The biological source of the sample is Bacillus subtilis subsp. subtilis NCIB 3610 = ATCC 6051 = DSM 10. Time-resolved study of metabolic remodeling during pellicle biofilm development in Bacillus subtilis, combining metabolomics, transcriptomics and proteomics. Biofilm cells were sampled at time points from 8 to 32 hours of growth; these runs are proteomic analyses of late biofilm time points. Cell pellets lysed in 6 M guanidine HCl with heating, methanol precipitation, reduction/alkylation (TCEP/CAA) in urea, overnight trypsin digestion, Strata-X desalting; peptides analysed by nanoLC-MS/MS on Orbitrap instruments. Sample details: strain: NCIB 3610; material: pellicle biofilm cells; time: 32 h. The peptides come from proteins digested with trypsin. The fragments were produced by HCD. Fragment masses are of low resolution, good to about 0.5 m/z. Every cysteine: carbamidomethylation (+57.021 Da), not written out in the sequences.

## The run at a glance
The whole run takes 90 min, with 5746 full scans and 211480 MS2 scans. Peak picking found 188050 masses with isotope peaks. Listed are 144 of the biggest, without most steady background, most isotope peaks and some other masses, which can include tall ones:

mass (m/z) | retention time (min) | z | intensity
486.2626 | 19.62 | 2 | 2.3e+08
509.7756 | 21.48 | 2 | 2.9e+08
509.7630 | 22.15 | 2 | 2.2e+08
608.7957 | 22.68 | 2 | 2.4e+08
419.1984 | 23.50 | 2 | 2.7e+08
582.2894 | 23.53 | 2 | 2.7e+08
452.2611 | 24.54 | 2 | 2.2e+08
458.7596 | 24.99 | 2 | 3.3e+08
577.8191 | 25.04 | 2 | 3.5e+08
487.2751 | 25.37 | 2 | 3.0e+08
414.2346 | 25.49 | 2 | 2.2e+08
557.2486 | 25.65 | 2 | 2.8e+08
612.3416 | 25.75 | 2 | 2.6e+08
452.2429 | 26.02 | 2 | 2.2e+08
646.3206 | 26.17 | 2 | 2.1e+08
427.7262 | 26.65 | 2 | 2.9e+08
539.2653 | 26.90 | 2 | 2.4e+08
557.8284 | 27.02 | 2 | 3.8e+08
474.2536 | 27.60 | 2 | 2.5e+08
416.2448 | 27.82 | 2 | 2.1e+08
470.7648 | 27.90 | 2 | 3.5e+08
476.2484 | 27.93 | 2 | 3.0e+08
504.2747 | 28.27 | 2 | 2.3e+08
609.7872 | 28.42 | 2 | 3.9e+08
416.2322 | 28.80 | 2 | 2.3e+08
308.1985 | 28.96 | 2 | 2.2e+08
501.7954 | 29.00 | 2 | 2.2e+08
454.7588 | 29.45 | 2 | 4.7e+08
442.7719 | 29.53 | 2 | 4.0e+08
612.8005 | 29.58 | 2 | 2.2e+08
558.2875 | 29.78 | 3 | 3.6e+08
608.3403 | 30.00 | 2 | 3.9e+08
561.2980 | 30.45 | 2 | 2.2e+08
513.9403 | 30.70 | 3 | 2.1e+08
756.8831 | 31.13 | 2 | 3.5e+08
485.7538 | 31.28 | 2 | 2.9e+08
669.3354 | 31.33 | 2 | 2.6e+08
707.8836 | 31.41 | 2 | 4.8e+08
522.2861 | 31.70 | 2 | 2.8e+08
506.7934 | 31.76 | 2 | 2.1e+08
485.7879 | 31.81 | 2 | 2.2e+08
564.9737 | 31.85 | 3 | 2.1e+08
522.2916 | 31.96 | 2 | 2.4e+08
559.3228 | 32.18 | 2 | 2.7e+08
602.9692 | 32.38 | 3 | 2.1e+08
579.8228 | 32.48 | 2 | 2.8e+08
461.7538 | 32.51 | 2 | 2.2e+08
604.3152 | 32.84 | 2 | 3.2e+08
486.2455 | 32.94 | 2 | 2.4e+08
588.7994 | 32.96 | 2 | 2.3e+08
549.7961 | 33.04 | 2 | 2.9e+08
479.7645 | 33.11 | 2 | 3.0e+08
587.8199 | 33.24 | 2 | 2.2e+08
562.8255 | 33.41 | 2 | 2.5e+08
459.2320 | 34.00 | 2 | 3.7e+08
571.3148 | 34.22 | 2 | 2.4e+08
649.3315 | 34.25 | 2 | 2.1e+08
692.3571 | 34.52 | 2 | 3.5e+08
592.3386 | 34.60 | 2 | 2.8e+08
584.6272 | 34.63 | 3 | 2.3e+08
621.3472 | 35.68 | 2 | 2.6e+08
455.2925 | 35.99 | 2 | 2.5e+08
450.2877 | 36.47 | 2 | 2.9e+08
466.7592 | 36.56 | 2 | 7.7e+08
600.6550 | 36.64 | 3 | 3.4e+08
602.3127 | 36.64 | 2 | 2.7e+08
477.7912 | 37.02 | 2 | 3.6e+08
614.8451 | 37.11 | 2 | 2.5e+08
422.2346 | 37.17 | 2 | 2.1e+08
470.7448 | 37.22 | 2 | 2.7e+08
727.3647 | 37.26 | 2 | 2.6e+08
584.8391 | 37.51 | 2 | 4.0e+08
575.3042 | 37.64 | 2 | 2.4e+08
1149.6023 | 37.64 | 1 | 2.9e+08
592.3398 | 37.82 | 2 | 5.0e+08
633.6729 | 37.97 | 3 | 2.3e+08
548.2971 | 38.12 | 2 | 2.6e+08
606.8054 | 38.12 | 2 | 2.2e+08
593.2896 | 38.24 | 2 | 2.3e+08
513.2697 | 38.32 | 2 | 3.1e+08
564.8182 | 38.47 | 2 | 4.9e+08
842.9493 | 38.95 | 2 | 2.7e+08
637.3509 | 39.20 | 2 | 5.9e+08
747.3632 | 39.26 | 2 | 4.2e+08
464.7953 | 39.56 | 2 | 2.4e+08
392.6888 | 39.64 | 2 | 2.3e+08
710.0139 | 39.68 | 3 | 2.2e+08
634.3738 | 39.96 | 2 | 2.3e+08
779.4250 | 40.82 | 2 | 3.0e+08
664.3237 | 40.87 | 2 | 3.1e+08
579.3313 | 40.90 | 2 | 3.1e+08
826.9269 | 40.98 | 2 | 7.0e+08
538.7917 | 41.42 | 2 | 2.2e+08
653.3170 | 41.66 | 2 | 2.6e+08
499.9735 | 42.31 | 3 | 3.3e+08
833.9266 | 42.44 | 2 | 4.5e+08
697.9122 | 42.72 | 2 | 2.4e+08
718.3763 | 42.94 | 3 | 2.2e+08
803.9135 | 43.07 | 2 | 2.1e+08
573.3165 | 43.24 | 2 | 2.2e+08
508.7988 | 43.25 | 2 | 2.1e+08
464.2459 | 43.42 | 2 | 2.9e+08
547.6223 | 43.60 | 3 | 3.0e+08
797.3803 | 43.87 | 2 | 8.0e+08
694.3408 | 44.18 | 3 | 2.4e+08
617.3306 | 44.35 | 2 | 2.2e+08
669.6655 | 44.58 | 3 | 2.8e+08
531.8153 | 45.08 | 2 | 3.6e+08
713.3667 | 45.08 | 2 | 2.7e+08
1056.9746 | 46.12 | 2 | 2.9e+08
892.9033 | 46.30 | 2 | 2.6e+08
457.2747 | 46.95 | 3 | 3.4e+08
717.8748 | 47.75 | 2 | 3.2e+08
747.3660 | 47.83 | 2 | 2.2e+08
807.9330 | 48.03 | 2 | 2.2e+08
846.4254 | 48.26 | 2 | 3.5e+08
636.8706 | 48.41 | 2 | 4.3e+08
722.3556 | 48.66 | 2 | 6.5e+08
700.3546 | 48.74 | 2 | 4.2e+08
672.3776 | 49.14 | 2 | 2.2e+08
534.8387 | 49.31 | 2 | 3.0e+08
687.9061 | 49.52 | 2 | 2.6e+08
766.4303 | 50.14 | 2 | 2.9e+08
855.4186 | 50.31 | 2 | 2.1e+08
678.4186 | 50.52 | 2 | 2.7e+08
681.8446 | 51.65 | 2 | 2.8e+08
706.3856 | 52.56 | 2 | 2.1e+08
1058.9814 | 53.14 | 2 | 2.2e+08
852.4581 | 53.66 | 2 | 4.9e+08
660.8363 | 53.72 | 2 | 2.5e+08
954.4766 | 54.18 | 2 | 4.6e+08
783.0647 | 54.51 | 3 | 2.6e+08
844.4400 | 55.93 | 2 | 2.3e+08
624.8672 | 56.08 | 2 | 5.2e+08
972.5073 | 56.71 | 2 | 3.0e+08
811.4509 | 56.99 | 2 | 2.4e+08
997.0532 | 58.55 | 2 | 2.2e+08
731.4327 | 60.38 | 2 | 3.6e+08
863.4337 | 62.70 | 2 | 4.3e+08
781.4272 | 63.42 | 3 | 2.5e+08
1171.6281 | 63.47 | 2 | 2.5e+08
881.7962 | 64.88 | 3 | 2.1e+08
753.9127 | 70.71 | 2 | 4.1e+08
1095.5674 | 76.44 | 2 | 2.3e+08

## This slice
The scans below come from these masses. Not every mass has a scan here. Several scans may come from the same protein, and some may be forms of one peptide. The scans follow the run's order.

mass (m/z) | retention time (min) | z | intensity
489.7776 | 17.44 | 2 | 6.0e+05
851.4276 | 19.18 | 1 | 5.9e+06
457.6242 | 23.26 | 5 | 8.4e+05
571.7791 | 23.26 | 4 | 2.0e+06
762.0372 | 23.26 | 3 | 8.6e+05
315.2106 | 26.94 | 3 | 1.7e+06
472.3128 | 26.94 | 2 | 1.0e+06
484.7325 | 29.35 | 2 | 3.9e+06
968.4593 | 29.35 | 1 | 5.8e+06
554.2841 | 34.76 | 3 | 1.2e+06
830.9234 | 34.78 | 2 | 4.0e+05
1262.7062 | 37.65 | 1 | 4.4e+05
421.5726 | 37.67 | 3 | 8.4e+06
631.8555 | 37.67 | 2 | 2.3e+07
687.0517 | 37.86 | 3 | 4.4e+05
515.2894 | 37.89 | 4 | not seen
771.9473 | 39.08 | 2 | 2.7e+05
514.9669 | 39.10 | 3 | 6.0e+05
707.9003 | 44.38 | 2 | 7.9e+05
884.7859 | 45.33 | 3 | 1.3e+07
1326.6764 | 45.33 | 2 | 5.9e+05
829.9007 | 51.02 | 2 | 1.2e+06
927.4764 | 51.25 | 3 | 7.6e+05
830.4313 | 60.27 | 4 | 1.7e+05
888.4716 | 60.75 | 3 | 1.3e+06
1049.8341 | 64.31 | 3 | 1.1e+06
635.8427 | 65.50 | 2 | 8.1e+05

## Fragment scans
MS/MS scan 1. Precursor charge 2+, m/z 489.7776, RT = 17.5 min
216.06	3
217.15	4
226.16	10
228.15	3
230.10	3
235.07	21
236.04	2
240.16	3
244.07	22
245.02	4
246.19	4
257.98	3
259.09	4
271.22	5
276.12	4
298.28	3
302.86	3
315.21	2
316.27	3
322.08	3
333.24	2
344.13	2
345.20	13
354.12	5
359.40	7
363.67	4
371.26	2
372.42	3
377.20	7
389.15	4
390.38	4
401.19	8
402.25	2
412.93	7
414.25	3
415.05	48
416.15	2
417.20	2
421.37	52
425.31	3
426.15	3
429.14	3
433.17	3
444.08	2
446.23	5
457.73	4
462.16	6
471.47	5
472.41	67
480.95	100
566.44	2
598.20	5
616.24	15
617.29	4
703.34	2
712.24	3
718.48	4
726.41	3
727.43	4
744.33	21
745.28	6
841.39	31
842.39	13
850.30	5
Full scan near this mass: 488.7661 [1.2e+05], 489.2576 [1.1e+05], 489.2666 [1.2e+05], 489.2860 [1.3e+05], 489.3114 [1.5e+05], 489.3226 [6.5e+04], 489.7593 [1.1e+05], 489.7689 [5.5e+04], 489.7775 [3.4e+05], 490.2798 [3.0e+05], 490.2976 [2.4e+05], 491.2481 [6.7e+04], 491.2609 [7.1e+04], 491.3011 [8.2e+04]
Call: HPQQVLTR - 99%
Fragment matches:
m/z 276.12: y2
m/z 389.15: y3
m/z 616.24: y5
m/z 744.33: y6
m/z 841.39: y7
m/z 421.37: y7²⁺
m/z 235.07: b2
m/z 703.34: b6
m/z 259.09: y2-NH3
m/z 726.41: y6-H2O
m/z 217.15: b2-H2O
m/z 345.20: b3-H2O
m/z 480.95: precursor-H2O²⁺
m/z 617.29: y5 isotope
m/z 745.28: y6 isotope
m/z 842.39: y7 isotope

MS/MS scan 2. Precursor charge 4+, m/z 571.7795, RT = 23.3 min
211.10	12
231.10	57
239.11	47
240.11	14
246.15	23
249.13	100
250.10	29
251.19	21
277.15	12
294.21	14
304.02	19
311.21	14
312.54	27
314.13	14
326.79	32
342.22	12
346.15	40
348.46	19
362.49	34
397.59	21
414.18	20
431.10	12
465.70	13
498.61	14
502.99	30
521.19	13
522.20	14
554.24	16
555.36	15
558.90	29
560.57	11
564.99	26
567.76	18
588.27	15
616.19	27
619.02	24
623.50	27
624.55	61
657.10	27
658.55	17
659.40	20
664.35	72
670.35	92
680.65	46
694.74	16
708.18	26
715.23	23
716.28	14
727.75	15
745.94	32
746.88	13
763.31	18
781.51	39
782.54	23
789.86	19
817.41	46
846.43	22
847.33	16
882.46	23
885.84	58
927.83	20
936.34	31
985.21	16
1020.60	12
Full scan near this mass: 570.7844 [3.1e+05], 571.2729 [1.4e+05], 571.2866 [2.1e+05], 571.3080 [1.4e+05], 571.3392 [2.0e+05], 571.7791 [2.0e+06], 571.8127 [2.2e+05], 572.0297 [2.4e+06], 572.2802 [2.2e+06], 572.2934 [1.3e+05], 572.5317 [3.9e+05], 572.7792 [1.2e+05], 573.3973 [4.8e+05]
Call: YIHTHAAMLHRDDYENAVK - 99%
Fragment matches:
m/z 246.15: y2
m/z 431.10: y4
m/z 745.94: y12²⁺
m/z 885.84: y15²⁺
m/z 936.34: y16²⁺
m/z 670.35: y17³⁺
m/z 277.15: b2
m/z 414.18: b3
m/z 326.79: b5²⁺
m/z 588.27: b10²⁺
m/z 249.13: a2
m/z 362.49: b6²⁺ or y6²⁺
m/z 680.65: y11²⁺ or b17³⁺
m/z 781.51: y13²⁺ or b13²⁺

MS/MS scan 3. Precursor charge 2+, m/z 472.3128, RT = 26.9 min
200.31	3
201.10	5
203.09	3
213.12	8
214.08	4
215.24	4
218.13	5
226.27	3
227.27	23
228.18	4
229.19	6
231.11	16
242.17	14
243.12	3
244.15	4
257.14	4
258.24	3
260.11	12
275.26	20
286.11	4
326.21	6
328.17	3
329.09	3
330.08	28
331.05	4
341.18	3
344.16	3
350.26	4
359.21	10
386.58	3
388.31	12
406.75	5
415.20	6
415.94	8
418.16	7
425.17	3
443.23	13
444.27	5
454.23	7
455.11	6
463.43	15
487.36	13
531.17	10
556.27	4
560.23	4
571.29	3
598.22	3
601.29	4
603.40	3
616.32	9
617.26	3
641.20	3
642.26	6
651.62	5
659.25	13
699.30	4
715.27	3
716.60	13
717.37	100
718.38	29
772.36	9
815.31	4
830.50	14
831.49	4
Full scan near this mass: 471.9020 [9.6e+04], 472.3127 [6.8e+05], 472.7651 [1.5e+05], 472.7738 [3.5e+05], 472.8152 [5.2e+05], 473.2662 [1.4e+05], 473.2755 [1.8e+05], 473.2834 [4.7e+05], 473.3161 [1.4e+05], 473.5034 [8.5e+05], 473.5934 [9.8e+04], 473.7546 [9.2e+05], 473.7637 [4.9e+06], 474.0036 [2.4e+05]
Call: LITEVIKK - 95%
Fragment matches:
m/z 275.26: y2
m/z 388.31: y3
m/z 487.36: y4
m/z 616.32: y5
m/z 717.37: y6
m/z 359.21: y6²⁺
m/z 830.50: y7
m/z 227.27: b2
m/z 328.17: b3
m/z 556.27: b5
m/z 463.43: precursor-H2O²⁺
m/z 617.26: y5 isotope
m/z 718.38: y6 isotope
m/z 831.49: y7 isotope

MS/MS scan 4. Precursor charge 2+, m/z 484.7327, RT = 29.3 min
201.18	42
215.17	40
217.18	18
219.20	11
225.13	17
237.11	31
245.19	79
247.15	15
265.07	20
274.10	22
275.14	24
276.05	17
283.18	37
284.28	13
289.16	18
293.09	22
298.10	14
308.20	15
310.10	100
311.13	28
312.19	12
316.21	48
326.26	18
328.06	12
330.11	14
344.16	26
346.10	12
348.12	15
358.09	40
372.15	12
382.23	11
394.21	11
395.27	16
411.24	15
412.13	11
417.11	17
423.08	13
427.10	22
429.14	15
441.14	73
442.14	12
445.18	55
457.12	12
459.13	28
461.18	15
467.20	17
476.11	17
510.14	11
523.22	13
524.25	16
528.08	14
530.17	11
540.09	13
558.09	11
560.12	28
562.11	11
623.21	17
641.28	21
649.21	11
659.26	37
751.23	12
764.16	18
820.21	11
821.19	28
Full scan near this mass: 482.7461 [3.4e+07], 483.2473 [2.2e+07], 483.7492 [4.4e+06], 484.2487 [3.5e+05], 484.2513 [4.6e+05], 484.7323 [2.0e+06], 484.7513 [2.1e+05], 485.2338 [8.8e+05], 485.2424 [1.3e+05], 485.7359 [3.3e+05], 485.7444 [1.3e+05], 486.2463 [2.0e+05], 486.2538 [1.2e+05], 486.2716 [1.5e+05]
Call: TVDEITYQ - 99%
Fragment matches:
m/z 310.10: y2
m/z 411.24: y3
m/z 524.25: y4
m/z 201.18: b2
m/z 316.21: b3
m/z 445.18: b4
m/z 659.26: b6
m/z 298.10: b3-H2O
m/z 427.10: b4-H2O
m/z 641.28: b6-H2O

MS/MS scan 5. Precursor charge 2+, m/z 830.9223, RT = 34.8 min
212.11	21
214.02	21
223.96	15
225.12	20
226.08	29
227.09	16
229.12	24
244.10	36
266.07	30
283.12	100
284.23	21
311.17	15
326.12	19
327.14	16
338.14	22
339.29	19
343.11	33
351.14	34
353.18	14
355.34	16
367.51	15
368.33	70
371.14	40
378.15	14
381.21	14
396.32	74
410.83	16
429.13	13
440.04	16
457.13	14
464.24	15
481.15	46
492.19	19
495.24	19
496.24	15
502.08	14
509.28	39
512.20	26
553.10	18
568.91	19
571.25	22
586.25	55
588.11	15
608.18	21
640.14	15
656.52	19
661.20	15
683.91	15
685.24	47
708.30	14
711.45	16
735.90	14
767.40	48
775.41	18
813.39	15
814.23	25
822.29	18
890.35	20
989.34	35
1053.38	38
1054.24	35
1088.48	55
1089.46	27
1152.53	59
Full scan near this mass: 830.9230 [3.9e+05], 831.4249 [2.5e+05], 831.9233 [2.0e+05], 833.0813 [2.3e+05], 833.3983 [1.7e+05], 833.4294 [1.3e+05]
Call: GPQIIVYDASM(+15.99)VSHK - 99%
Fragment matches:
m/z 371.14: y3
m/z 775.41: y7
m/z 890.35: y8
m/z 1053.38: y9
m/z 1152.53: y10
m/z 283.12: b3
m/z 396.32: b4
m/z 509.28: b5
m/z 353.18: y3-H2O
m/z 378.15: b4-H2O
m/z 492.19: b5-NH3
m/z 266.07: b3-NH3 or y2-H2O

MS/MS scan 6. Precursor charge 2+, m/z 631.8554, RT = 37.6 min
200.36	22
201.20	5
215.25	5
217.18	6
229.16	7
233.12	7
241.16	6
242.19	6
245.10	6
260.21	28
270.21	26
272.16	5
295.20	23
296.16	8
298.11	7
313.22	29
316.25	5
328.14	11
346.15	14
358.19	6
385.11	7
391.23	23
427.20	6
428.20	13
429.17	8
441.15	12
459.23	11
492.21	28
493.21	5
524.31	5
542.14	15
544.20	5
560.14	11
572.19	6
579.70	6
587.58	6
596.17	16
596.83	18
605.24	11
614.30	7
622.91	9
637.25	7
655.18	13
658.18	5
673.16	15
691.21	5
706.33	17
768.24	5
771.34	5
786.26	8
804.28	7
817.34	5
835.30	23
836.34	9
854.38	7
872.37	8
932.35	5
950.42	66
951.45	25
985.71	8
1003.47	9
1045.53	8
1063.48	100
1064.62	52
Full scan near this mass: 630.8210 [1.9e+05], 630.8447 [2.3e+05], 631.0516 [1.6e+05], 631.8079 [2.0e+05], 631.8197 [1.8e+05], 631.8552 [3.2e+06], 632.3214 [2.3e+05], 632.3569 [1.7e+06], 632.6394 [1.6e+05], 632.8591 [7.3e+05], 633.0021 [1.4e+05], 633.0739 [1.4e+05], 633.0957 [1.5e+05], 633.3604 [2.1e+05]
Call: AKLDETLTMLK - 99%
Fragment matches:
m/z 260.21: y2
m/z 391.23: y3
m/z 492.21: y4
m/z 605.24: y5
m/z 706.33: y6
m/z 835.30: y7
m/z 950.42: y8
m/z 1063.48: y9
m/z 596.83: y10²⁺
m/z 313.22: b3
m/z 428.20: b4
m/z 658.18: b6
m/z 771.34: b7
m/z 872.37: b8
m/z 1003.47: b9
m/z 242.19: y2-H2O
m/z 817.34: y7-H2O
m/z 932.35: y8-H2O
m/z 1045.53: y9-H2O
m/z 295.20: b3-H2O
m/z 854.38: b8-H2O
m/z 622.91: precursor-H2O²⁺
m/z 493.21: y4 isotope
m/z 836.34: y7 isotope
m/z 951.45: y8 isotope
m/z 1064.62: y9 isotope

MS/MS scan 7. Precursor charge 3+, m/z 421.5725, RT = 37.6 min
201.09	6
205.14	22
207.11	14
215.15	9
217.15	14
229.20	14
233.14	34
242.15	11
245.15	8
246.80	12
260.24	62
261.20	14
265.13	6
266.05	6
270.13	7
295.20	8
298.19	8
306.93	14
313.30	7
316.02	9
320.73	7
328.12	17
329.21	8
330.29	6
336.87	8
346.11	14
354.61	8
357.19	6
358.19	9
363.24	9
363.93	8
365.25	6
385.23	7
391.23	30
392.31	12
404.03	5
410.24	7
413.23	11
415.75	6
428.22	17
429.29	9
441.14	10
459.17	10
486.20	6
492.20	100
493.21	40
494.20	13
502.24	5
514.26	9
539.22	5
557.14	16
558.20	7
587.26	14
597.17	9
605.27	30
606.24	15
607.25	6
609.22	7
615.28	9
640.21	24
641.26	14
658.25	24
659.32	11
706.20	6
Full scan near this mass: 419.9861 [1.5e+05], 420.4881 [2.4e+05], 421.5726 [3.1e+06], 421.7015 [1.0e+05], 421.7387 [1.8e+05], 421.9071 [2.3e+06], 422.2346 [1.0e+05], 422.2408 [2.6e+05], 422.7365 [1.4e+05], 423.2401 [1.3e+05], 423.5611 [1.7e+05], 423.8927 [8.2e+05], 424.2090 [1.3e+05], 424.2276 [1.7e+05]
The same neutral mass as scan 6, in a different charge state and at about the same time. The peaks in common include that scan's b3, b4, b6, y2, y3, y4 and y5.
Call: AKLDETLTMLK - 99%
Fragment matches:
m/z 260.24: y2
m/z 391.23: y3
m/z 492.20: y4
m/z 605.27: y5
m/z 313.30: b3
m/z 428.22: b4
m/z 557.14: b5
m/z 658.25: b6
m/z 502.24: b9²⁺
m/z 242.15: y2-H2O
m/z 539.22: b5-H2O
m/z 640.21: b6-H2O
m/z 493.21: y4 isotope
m/z 558.20: b5 isotope
m/z 606.24: y5 isotope
m/z 659.32: b6 isotope

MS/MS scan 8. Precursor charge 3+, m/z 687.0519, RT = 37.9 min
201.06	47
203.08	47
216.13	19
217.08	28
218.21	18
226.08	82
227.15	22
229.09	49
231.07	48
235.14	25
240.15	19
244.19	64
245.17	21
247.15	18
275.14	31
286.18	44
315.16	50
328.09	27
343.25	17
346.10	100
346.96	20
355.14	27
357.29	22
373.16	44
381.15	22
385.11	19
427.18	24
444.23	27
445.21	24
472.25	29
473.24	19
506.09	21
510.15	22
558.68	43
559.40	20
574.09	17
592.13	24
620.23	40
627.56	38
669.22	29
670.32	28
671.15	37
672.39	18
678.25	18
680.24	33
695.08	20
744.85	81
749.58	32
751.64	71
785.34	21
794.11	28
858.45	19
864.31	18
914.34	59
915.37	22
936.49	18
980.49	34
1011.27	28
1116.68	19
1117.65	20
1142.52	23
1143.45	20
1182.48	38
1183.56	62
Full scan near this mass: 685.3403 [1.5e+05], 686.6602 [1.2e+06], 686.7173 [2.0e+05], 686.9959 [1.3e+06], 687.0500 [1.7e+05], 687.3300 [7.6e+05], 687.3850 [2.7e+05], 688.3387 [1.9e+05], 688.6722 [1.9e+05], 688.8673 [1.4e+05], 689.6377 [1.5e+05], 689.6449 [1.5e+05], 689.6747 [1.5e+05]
Call: GEITGVIGSKPPHILSPEAR via the M+1 peak - 90%
Fragment matches:
m/z 472.25: y4
m/z 559.40: y5
m/z 785.34: y7
m/z 1116.68: y10
m/z 558.68: y10²⁺
m/z 695.08: y13²⁺
m/z 751.64: y14²⁺
m/z 936.49: y18²⁺
m/z 794.11: b16²⁺

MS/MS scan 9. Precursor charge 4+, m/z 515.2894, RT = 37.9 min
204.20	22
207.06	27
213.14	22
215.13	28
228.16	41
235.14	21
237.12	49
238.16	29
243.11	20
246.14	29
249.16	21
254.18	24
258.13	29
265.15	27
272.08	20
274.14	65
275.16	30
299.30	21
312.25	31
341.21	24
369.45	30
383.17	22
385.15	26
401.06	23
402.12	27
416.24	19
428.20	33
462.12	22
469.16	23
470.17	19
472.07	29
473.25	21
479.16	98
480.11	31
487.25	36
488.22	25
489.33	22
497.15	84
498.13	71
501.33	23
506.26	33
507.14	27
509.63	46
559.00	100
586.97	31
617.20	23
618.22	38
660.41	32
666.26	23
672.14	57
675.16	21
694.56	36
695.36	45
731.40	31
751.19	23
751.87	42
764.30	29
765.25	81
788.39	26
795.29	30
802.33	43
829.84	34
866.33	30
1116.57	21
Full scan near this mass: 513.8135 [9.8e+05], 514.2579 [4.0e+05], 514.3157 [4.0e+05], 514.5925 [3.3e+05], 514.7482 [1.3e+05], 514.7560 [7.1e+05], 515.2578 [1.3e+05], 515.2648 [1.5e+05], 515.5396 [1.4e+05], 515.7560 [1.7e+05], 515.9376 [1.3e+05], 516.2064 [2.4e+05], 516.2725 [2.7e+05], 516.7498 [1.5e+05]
Call: GEITGVIGSKPPHILSPEAR - 99%
Fragment matches:
m/z 246.14: y2
m/z 672.14: y6
m/z 1116.57: y10
m/z 559.00: y10²⁺
m/z 666.26: y12²⁺
m/z 695.36: y13²⁺
m/z 751.87: y14²⁺
m/z 829.84: y16²⁺
m/z 401.06: b4
m/z 228.16: y2-H2O
m/z 383.17: b4-H2O
m/z 272.08: a3
m/z 472.07: y4 or b10²⁺

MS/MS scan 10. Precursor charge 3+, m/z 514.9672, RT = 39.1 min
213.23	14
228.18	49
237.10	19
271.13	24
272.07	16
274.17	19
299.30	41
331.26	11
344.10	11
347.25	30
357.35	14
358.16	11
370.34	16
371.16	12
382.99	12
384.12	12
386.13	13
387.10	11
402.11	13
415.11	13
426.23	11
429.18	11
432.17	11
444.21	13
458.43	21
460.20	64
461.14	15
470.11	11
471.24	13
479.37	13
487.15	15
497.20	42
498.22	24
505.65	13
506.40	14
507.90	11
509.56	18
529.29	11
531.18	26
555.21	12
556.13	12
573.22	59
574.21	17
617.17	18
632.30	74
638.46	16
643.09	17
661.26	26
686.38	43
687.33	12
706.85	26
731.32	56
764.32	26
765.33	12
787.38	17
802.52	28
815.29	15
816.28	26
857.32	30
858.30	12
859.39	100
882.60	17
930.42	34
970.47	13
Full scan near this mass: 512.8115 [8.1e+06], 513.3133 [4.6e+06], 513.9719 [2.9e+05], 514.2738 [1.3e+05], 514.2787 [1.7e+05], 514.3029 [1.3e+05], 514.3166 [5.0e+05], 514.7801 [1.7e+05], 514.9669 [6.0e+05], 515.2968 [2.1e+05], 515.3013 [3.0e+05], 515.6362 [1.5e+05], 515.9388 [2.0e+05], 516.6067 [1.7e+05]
Call: KTDSQTPVILLTAR - 85% / something unlisted - 15%
Fragment matches:
m/z 347.25: y3
m/z 460.20: y4
m/z 573.22: y5
m/z 686.38: y6
m/z 882.60: y8
m/z 432.17: b4
m/z 661.26: b6
m/z 331.26: b6²⁺
m/z 857.32: b8
m/z 429.18: b8²⁺
m/z 970.47: b9
m/z 415.11: b4-NH3
m/z 461.14: y4 isotope
m/z 574.21: y5 isotope
m/z 687.33: y6 isotope
m/z 858.30: b8 isotope

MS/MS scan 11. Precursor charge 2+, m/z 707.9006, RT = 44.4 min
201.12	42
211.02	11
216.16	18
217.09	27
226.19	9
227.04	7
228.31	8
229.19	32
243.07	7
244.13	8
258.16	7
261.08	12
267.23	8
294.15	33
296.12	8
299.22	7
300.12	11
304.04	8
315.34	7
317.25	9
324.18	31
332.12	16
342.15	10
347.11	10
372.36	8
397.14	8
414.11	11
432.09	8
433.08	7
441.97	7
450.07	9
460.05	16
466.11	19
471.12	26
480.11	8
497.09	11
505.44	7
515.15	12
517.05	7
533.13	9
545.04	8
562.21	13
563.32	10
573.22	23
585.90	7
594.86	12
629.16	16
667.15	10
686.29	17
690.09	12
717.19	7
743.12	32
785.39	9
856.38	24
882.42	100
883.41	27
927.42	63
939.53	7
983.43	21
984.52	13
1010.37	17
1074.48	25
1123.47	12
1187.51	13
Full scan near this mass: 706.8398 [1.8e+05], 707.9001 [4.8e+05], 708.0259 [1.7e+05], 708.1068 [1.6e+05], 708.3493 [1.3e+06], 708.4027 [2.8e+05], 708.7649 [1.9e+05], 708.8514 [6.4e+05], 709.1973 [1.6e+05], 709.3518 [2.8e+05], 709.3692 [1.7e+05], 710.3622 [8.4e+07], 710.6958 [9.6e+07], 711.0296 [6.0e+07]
Relative to scan 10, the neutral mass is about 128.09 Da lighter. Recurring here: scan 10's y3, y4, y5, y6 and y8. Moved by the same mass: that scan's b4 to 304.04 (b3 here), b6 to 533.13 (b5 here).
Call: TDSQTPVILLTAR - 99%
Fragment matches:
m/z 347.11: y3
m/z 460.05: y4
m/z 573.22: y5
m/z 686.29: y6
m/z 785.39: y7
m/z 882.42: y8
m/z 983.43: y9
m/z 304.04: b3
m/z 432.09: b4
m/z 533.13: b5
m/z 414.11: b4-H2O
m/z 515.15: b5-H2O
m/z 927.42: a9
m/z 883.41: y8 isotope
m/z 984.52: y9 isotope

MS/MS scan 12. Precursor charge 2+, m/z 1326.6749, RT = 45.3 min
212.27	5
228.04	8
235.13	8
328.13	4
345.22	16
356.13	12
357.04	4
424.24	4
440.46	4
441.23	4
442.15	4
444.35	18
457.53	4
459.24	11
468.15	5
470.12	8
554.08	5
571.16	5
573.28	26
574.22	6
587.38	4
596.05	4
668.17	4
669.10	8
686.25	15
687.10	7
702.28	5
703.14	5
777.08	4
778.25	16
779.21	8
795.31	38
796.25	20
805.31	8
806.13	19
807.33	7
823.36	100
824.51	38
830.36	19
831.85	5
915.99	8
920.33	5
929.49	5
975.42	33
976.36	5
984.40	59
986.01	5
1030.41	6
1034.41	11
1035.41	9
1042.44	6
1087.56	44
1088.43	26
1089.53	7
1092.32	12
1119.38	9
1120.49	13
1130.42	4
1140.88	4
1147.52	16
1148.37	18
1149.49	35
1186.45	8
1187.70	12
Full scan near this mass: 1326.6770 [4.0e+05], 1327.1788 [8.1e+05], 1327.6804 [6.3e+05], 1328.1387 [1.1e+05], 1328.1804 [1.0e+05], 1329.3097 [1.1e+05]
Call: NLQNTDHPNIVYGVGTVQEEVGLR - 99%
Fragment matches:
m/z 345.22: y3
m/z 444.35: y4
m/z 573.28: y5
m/z 702.28: y6
m/z 830.36: y7
m/z 929.49: y8
m/z 1030.41: y9
m/z 1087.56: y10
m/z 984.40: y18²⁺
m/z 1092.32: y20²⁺
m/z 1149.49: y21²⁺
m/z 228.04: b2
m/z 356.13: b3
m/z 470.12: b4
m/z 571.16: b5
m/z 686.25: b6
m/z 823.36: b7
m/z 920.33: b8
m/z 1034.41: b9
m/z 1147.52: b10
m/z 554.08: b5-NH3
m/z 668.17: b6-H2O
m/z 669.10: b6-NH3
m/z 805.31: b7-H2O
m/z 1130.42: b10-NH3
m/z 442.15: a4
m/z 795.31: a7
m/z 357.04: b3 isotope
m/z 574.22: y5 isotope
m/z 687.10: b6 isotope
m/z 824.51: b7 isotope
m/z 1035.41: b9 isotope
m/z 1088.43: y10 isotope

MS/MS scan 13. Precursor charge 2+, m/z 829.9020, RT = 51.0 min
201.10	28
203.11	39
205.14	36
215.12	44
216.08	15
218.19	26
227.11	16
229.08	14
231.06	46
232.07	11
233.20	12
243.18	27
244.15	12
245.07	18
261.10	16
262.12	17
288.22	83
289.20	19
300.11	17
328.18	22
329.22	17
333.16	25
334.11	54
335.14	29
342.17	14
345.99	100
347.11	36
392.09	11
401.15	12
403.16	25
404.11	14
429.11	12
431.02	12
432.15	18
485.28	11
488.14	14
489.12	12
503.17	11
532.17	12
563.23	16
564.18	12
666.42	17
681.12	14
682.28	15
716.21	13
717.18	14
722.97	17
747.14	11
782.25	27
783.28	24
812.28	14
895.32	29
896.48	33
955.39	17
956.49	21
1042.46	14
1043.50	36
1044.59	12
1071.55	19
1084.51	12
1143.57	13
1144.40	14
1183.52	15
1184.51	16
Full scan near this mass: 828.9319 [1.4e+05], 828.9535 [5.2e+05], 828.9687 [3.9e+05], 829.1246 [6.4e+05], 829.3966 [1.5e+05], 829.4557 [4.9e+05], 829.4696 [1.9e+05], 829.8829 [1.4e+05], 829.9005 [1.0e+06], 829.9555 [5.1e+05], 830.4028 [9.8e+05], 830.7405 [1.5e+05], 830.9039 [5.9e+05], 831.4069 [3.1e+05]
Call: TEDIGTFLTYDDLR - 99%
Fragment matches:
m/z 288.22: y2
m/z 403.16: y3
m/z 681.12: y5
m/z 782.25: y6
m/z 895.32: y7
m/z 1042.46: y8
m/z 1143.57: y9
m/z 231.06: b2
m/z 345.99: b3
m/z 1183.52: y10-NH3
m/z 203.11: a2
m/z 488.14: a5

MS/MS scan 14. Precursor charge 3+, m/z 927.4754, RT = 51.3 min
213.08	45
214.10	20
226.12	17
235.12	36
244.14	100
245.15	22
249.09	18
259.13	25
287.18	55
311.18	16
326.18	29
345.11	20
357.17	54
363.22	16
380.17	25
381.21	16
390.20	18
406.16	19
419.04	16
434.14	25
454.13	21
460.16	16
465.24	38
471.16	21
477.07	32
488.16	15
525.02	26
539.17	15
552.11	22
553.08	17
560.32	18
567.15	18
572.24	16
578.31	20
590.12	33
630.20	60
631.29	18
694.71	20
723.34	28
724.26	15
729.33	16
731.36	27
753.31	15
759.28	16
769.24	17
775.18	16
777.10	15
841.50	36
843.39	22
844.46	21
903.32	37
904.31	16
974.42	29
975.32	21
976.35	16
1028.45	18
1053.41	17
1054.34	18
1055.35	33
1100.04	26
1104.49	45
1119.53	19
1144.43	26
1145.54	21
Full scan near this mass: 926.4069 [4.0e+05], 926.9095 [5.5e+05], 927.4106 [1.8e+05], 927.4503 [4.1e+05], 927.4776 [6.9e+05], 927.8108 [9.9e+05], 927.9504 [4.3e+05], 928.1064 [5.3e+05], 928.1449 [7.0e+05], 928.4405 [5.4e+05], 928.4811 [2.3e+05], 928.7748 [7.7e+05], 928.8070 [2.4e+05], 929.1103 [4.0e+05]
Call: TAAHTIQPDIAFGVDVGIAGDTPGISEK - 90%
Fragment matches:
m/z 363.22: y3
m/z 630.20: y6
m/z 731.36: y7
m/z 903.32: y9
m/z 974.42: y10
m/z 1144.43: y12
m/z 729.33: y15²⁺
m/z 244.14: b3
m/z 723.34: b7
m/z 525.02: b10²⁺
m/z 1119.53: b11
m/z 560.32: b11²⁺
m/z 769.24: b15²⁺
m/z 259.13: y2-NH3
m/z 345.11: y3-H2O
m/z 226.12: b3-H2O
m/z 631.29: y6 isotope
m/z 724.26: b7 isotope
m/z 904.31: y9 isotope
m/z 975.32: y10 isotope
m/z 1145.54: y12 isotope

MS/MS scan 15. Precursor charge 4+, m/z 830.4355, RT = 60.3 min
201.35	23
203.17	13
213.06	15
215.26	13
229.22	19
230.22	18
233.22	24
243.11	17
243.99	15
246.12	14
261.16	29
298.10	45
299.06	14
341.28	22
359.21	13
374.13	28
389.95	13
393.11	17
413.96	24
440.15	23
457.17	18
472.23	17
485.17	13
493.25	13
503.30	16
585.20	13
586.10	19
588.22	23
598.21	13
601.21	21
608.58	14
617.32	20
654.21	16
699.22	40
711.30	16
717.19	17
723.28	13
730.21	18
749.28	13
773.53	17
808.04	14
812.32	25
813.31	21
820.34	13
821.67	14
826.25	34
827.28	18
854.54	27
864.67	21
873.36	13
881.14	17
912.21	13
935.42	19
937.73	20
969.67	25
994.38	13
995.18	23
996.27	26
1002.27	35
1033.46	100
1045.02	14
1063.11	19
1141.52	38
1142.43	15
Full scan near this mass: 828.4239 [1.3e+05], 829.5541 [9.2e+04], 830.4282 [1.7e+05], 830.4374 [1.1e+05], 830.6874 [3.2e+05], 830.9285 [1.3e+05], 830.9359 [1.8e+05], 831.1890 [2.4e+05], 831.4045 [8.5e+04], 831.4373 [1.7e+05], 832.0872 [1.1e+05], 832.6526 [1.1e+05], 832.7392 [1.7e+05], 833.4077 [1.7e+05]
Call: DSIPDKVTGLDIGANDYVTKPFEIEELLAR - 99%
Fragment matches:
m/z 246.12: y2
m/z 359.21: y3
m/z 472.23: y4
m/z 601.21: y5
m/z 730.21: y6
m/z 854.54: y14²⁺
m/z 912.21: y15²⁺
m/z 1033.46: y18²⁺
m/z 1002.27: y27³⁺
m/z 203.17: b2
m/z 1141.52: b11
m/z 749.28: b15²⁺
m/z 937.73: b18²⁺
m/z 341.28: y3-H2O
m/z 298.10: b3-H2O
m/z 1142.43: b11 isotope

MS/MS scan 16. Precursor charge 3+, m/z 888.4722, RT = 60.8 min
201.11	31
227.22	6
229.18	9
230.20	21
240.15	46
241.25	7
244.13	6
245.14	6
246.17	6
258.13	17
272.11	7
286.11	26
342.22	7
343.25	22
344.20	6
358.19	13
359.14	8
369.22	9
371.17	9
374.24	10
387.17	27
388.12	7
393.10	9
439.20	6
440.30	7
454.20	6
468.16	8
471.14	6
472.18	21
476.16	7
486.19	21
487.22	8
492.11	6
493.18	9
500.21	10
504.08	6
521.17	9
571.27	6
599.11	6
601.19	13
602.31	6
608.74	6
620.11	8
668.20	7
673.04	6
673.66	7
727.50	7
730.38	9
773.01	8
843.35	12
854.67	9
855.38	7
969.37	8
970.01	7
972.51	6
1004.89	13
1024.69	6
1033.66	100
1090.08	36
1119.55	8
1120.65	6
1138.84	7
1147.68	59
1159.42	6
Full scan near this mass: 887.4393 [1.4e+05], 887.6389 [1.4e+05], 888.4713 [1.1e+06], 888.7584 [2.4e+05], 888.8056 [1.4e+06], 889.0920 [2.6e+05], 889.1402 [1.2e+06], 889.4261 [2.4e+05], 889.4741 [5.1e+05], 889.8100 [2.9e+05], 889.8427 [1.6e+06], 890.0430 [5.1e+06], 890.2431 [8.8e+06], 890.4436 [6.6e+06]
Against scan 15, the neutral mass is about 655.32 Da lighter. The peaks in common include scan 15's y3, y4, y6 and y14²⁺. Moved by the same mass: that scan's b11 to 486.19 (b5 here).
Call: VTGLDIGANDYVTKPFEIEELLAR - 99%
Fragment matches:
m/z 359.14: y3
m/z 472.18: y4
m/z 730.38: y6
m/z 843.35: y7
m/z 972.51: y8
m/z 608.74: y10²⁺
m/z 854.67: y14²⁺
m/z 969.37: y16²⁺
m/z 1004.89: y17²⁺
m/z 201.11: b2
m/z 258.13: b3
m/z 371.17: b4
m/z 486.19: b5
m/z 229.18: y2-NH3
m/z 342.22: y3-NH3
m/z 454.20: y4-H2O
m/z 240.15: b3-H2O
m/z 468.16: b5-H2O
m/z 571.27: a6
m/z 487.22: b5 isotope

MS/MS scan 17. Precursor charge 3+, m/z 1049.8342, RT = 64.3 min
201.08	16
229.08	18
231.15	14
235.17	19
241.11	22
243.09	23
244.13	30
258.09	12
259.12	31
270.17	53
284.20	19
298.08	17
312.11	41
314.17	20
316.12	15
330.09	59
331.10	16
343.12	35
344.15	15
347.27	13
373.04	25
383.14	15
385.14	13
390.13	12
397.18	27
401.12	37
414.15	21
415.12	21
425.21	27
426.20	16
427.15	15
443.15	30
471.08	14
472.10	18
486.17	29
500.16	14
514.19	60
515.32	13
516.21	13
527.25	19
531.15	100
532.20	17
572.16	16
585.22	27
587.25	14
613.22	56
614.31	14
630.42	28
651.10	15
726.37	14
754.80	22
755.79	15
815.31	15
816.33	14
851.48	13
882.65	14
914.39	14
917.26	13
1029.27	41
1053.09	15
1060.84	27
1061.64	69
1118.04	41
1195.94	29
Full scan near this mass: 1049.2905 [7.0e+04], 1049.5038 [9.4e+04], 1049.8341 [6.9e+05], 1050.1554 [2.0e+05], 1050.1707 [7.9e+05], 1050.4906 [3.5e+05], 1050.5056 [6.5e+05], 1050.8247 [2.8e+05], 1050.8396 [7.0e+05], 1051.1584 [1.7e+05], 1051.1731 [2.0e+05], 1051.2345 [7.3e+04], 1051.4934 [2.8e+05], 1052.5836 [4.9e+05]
Call: EEALEWGVLPGDMIVPHFEFTVM(+15.99)NNEK - 98%
Fragment matches:
m/z 390.13: y3
m/z 651.10: y5
m/z 851.48: y7
m/z 754.80: y12²⁺
m/z 1060.84: y18²⁺
m/z 1195.94: y21²⁺
m/z 259.12: b2
m/z 330.09: b3
m/z 443.15: b4
m/z 572.16: b5
m/z 815.31: b7
m/z 914.39: b8
m/z 258.09: y2-H2O
m/z 373.04: y3-NH3
m/z 486.17: y4-H2O
m/z 241.11: b2-H2O
m/z 312.11: b3-H2O
m/z 425.21: b4-H2O
m/z 231.15: a2

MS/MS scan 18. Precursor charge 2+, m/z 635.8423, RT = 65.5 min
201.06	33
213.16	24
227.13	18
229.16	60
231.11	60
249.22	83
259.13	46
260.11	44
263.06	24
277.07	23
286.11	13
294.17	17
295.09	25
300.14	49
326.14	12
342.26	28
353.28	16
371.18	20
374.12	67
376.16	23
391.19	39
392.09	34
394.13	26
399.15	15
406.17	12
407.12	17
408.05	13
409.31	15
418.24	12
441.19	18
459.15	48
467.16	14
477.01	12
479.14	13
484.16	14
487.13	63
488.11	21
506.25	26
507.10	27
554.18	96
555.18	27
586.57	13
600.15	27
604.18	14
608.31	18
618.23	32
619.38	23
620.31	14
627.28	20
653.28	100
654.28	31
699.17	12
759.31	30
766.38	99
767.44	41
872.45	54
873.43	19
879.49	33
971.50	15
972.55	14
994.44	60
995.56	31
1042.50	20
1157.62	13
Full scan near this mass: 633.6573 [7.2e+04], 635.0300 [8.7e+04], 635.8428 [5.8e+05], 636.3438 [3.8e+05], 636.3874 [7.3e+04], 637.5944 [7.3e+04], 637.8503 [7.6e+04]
Call: EFDLLVYMLK - 99%
Fragment matches:
m/z 391.19: y3
m/z 554.18: y4
m/z 653.28: y5
m/z 766.38: y6
m/z 879.49: y7
m/z 994.44: y8
m/z 277.07: b2
m/z 618.23: b5
m/z 487.13: b4-H2O
m/z 600.15: b5-H2O
m/z 374.12: b3-H2O or y3-NH3
m/z 488.11: b4-H2O isotope
m/z 555.18: y4 isotope
m/z 654.28: y5 isotope
m/z 767.44: y6 isotope
m/z 995.56: y8 isotope

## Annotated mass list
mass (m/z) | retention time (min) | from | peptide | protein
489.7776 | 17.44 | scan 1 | HPQQVLTR | ykoG
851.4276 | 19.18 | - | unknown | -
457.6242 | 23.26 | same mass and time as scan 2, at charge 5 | YIHTHAAMLHRDDYENAVK | ysdC
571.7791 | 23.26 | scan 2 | YIHTHAAMLHRDDYENAVK | ysdC
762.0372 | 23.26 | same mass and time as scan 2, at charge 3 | YIHTHAAMLHRDDYENAVK | ysdC
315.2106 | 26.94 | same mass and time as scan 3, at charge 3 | LITEVIKK | ysdC
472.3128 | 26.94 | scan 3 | LITEVIKK | ysdC
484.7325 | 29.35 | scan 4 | TVDEITYQ | ysdC
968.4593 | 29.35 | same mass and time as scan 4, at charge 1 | TVDEITYQ | ysdC
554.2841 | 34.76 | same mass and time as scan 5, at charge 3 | GPQIIVYDASM(+15.99)VSHK | ysdC
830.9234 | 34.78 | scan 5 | GPQIIVYDASM(+15.99)VSHK | ysdC
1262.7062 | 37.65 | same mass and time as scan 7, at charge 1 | AKLDETLTMLK | ysdC
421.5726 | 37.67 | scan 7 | AKLDETLTMLK | ysdC
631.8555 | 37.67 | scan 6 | AKLDETLTMLK | ysdC
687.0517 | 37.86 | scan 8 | GEITGVIGSKPPHILSPEAR via the M+1 peak | ysdC
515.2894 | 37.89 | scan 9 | GEITGVIGSKPPHILSPEAR | ysdC
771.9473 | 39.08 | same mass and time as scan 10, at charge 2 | KTDSQTPVILLTAR | ykoG
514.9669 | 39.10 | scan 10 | KTDSQTPVILLTAR | ykoG
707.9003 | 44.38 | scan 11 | TDSQTPVILLTAR | ykoG
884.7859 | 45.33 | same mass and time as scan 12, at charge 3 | NLQNTDHPNIVYGVGTVQEEVGLR | ysdC
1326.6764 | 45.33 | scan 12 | NLQNTDHPNIVYGVGTVQEEVGLR | ysdC
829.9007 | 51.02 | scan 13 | TEDIGTFLTYDDLR | ykoG
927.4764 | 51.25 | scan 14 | TAAHTIQPDIAFGVDVGIAGDTPGISEK | ysdC
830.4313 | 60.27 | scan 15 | DSIPDKVTGLDIGANDYVTKPFEIEELLAR | ykoG
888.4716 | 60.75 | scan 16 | VTGLDIGANDYVTKPFEIEELLAR | ykoG
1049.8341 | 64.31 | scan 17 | EEALEWGVLPGDMIVPHFEFTVM(+15.99)NNEK | ysdC
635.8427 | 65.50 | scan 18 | EFDLLVYMLK | ykoG

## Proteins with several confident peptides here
- Scans 1, 10, 11, 13, 15, 16 and 18: 7 peptides of Uncharacterized transcriptional regulatory protein YkoG (ykoG, O34903). These scans cover residues 71-114, 126-139 and 160-177 of its 228 residues.
- Scans 2, 3, 4, 5, 6, 7, 8, 9, 12, 14 and 17: 9 peptides of Putative aminopeptidase YsdC (ysdC, P94521). These scans cover residues 2-12, 110-129, 148-174, 196-219, 223-250, 259-273, 323-349 and 354-361 of its 361 residues.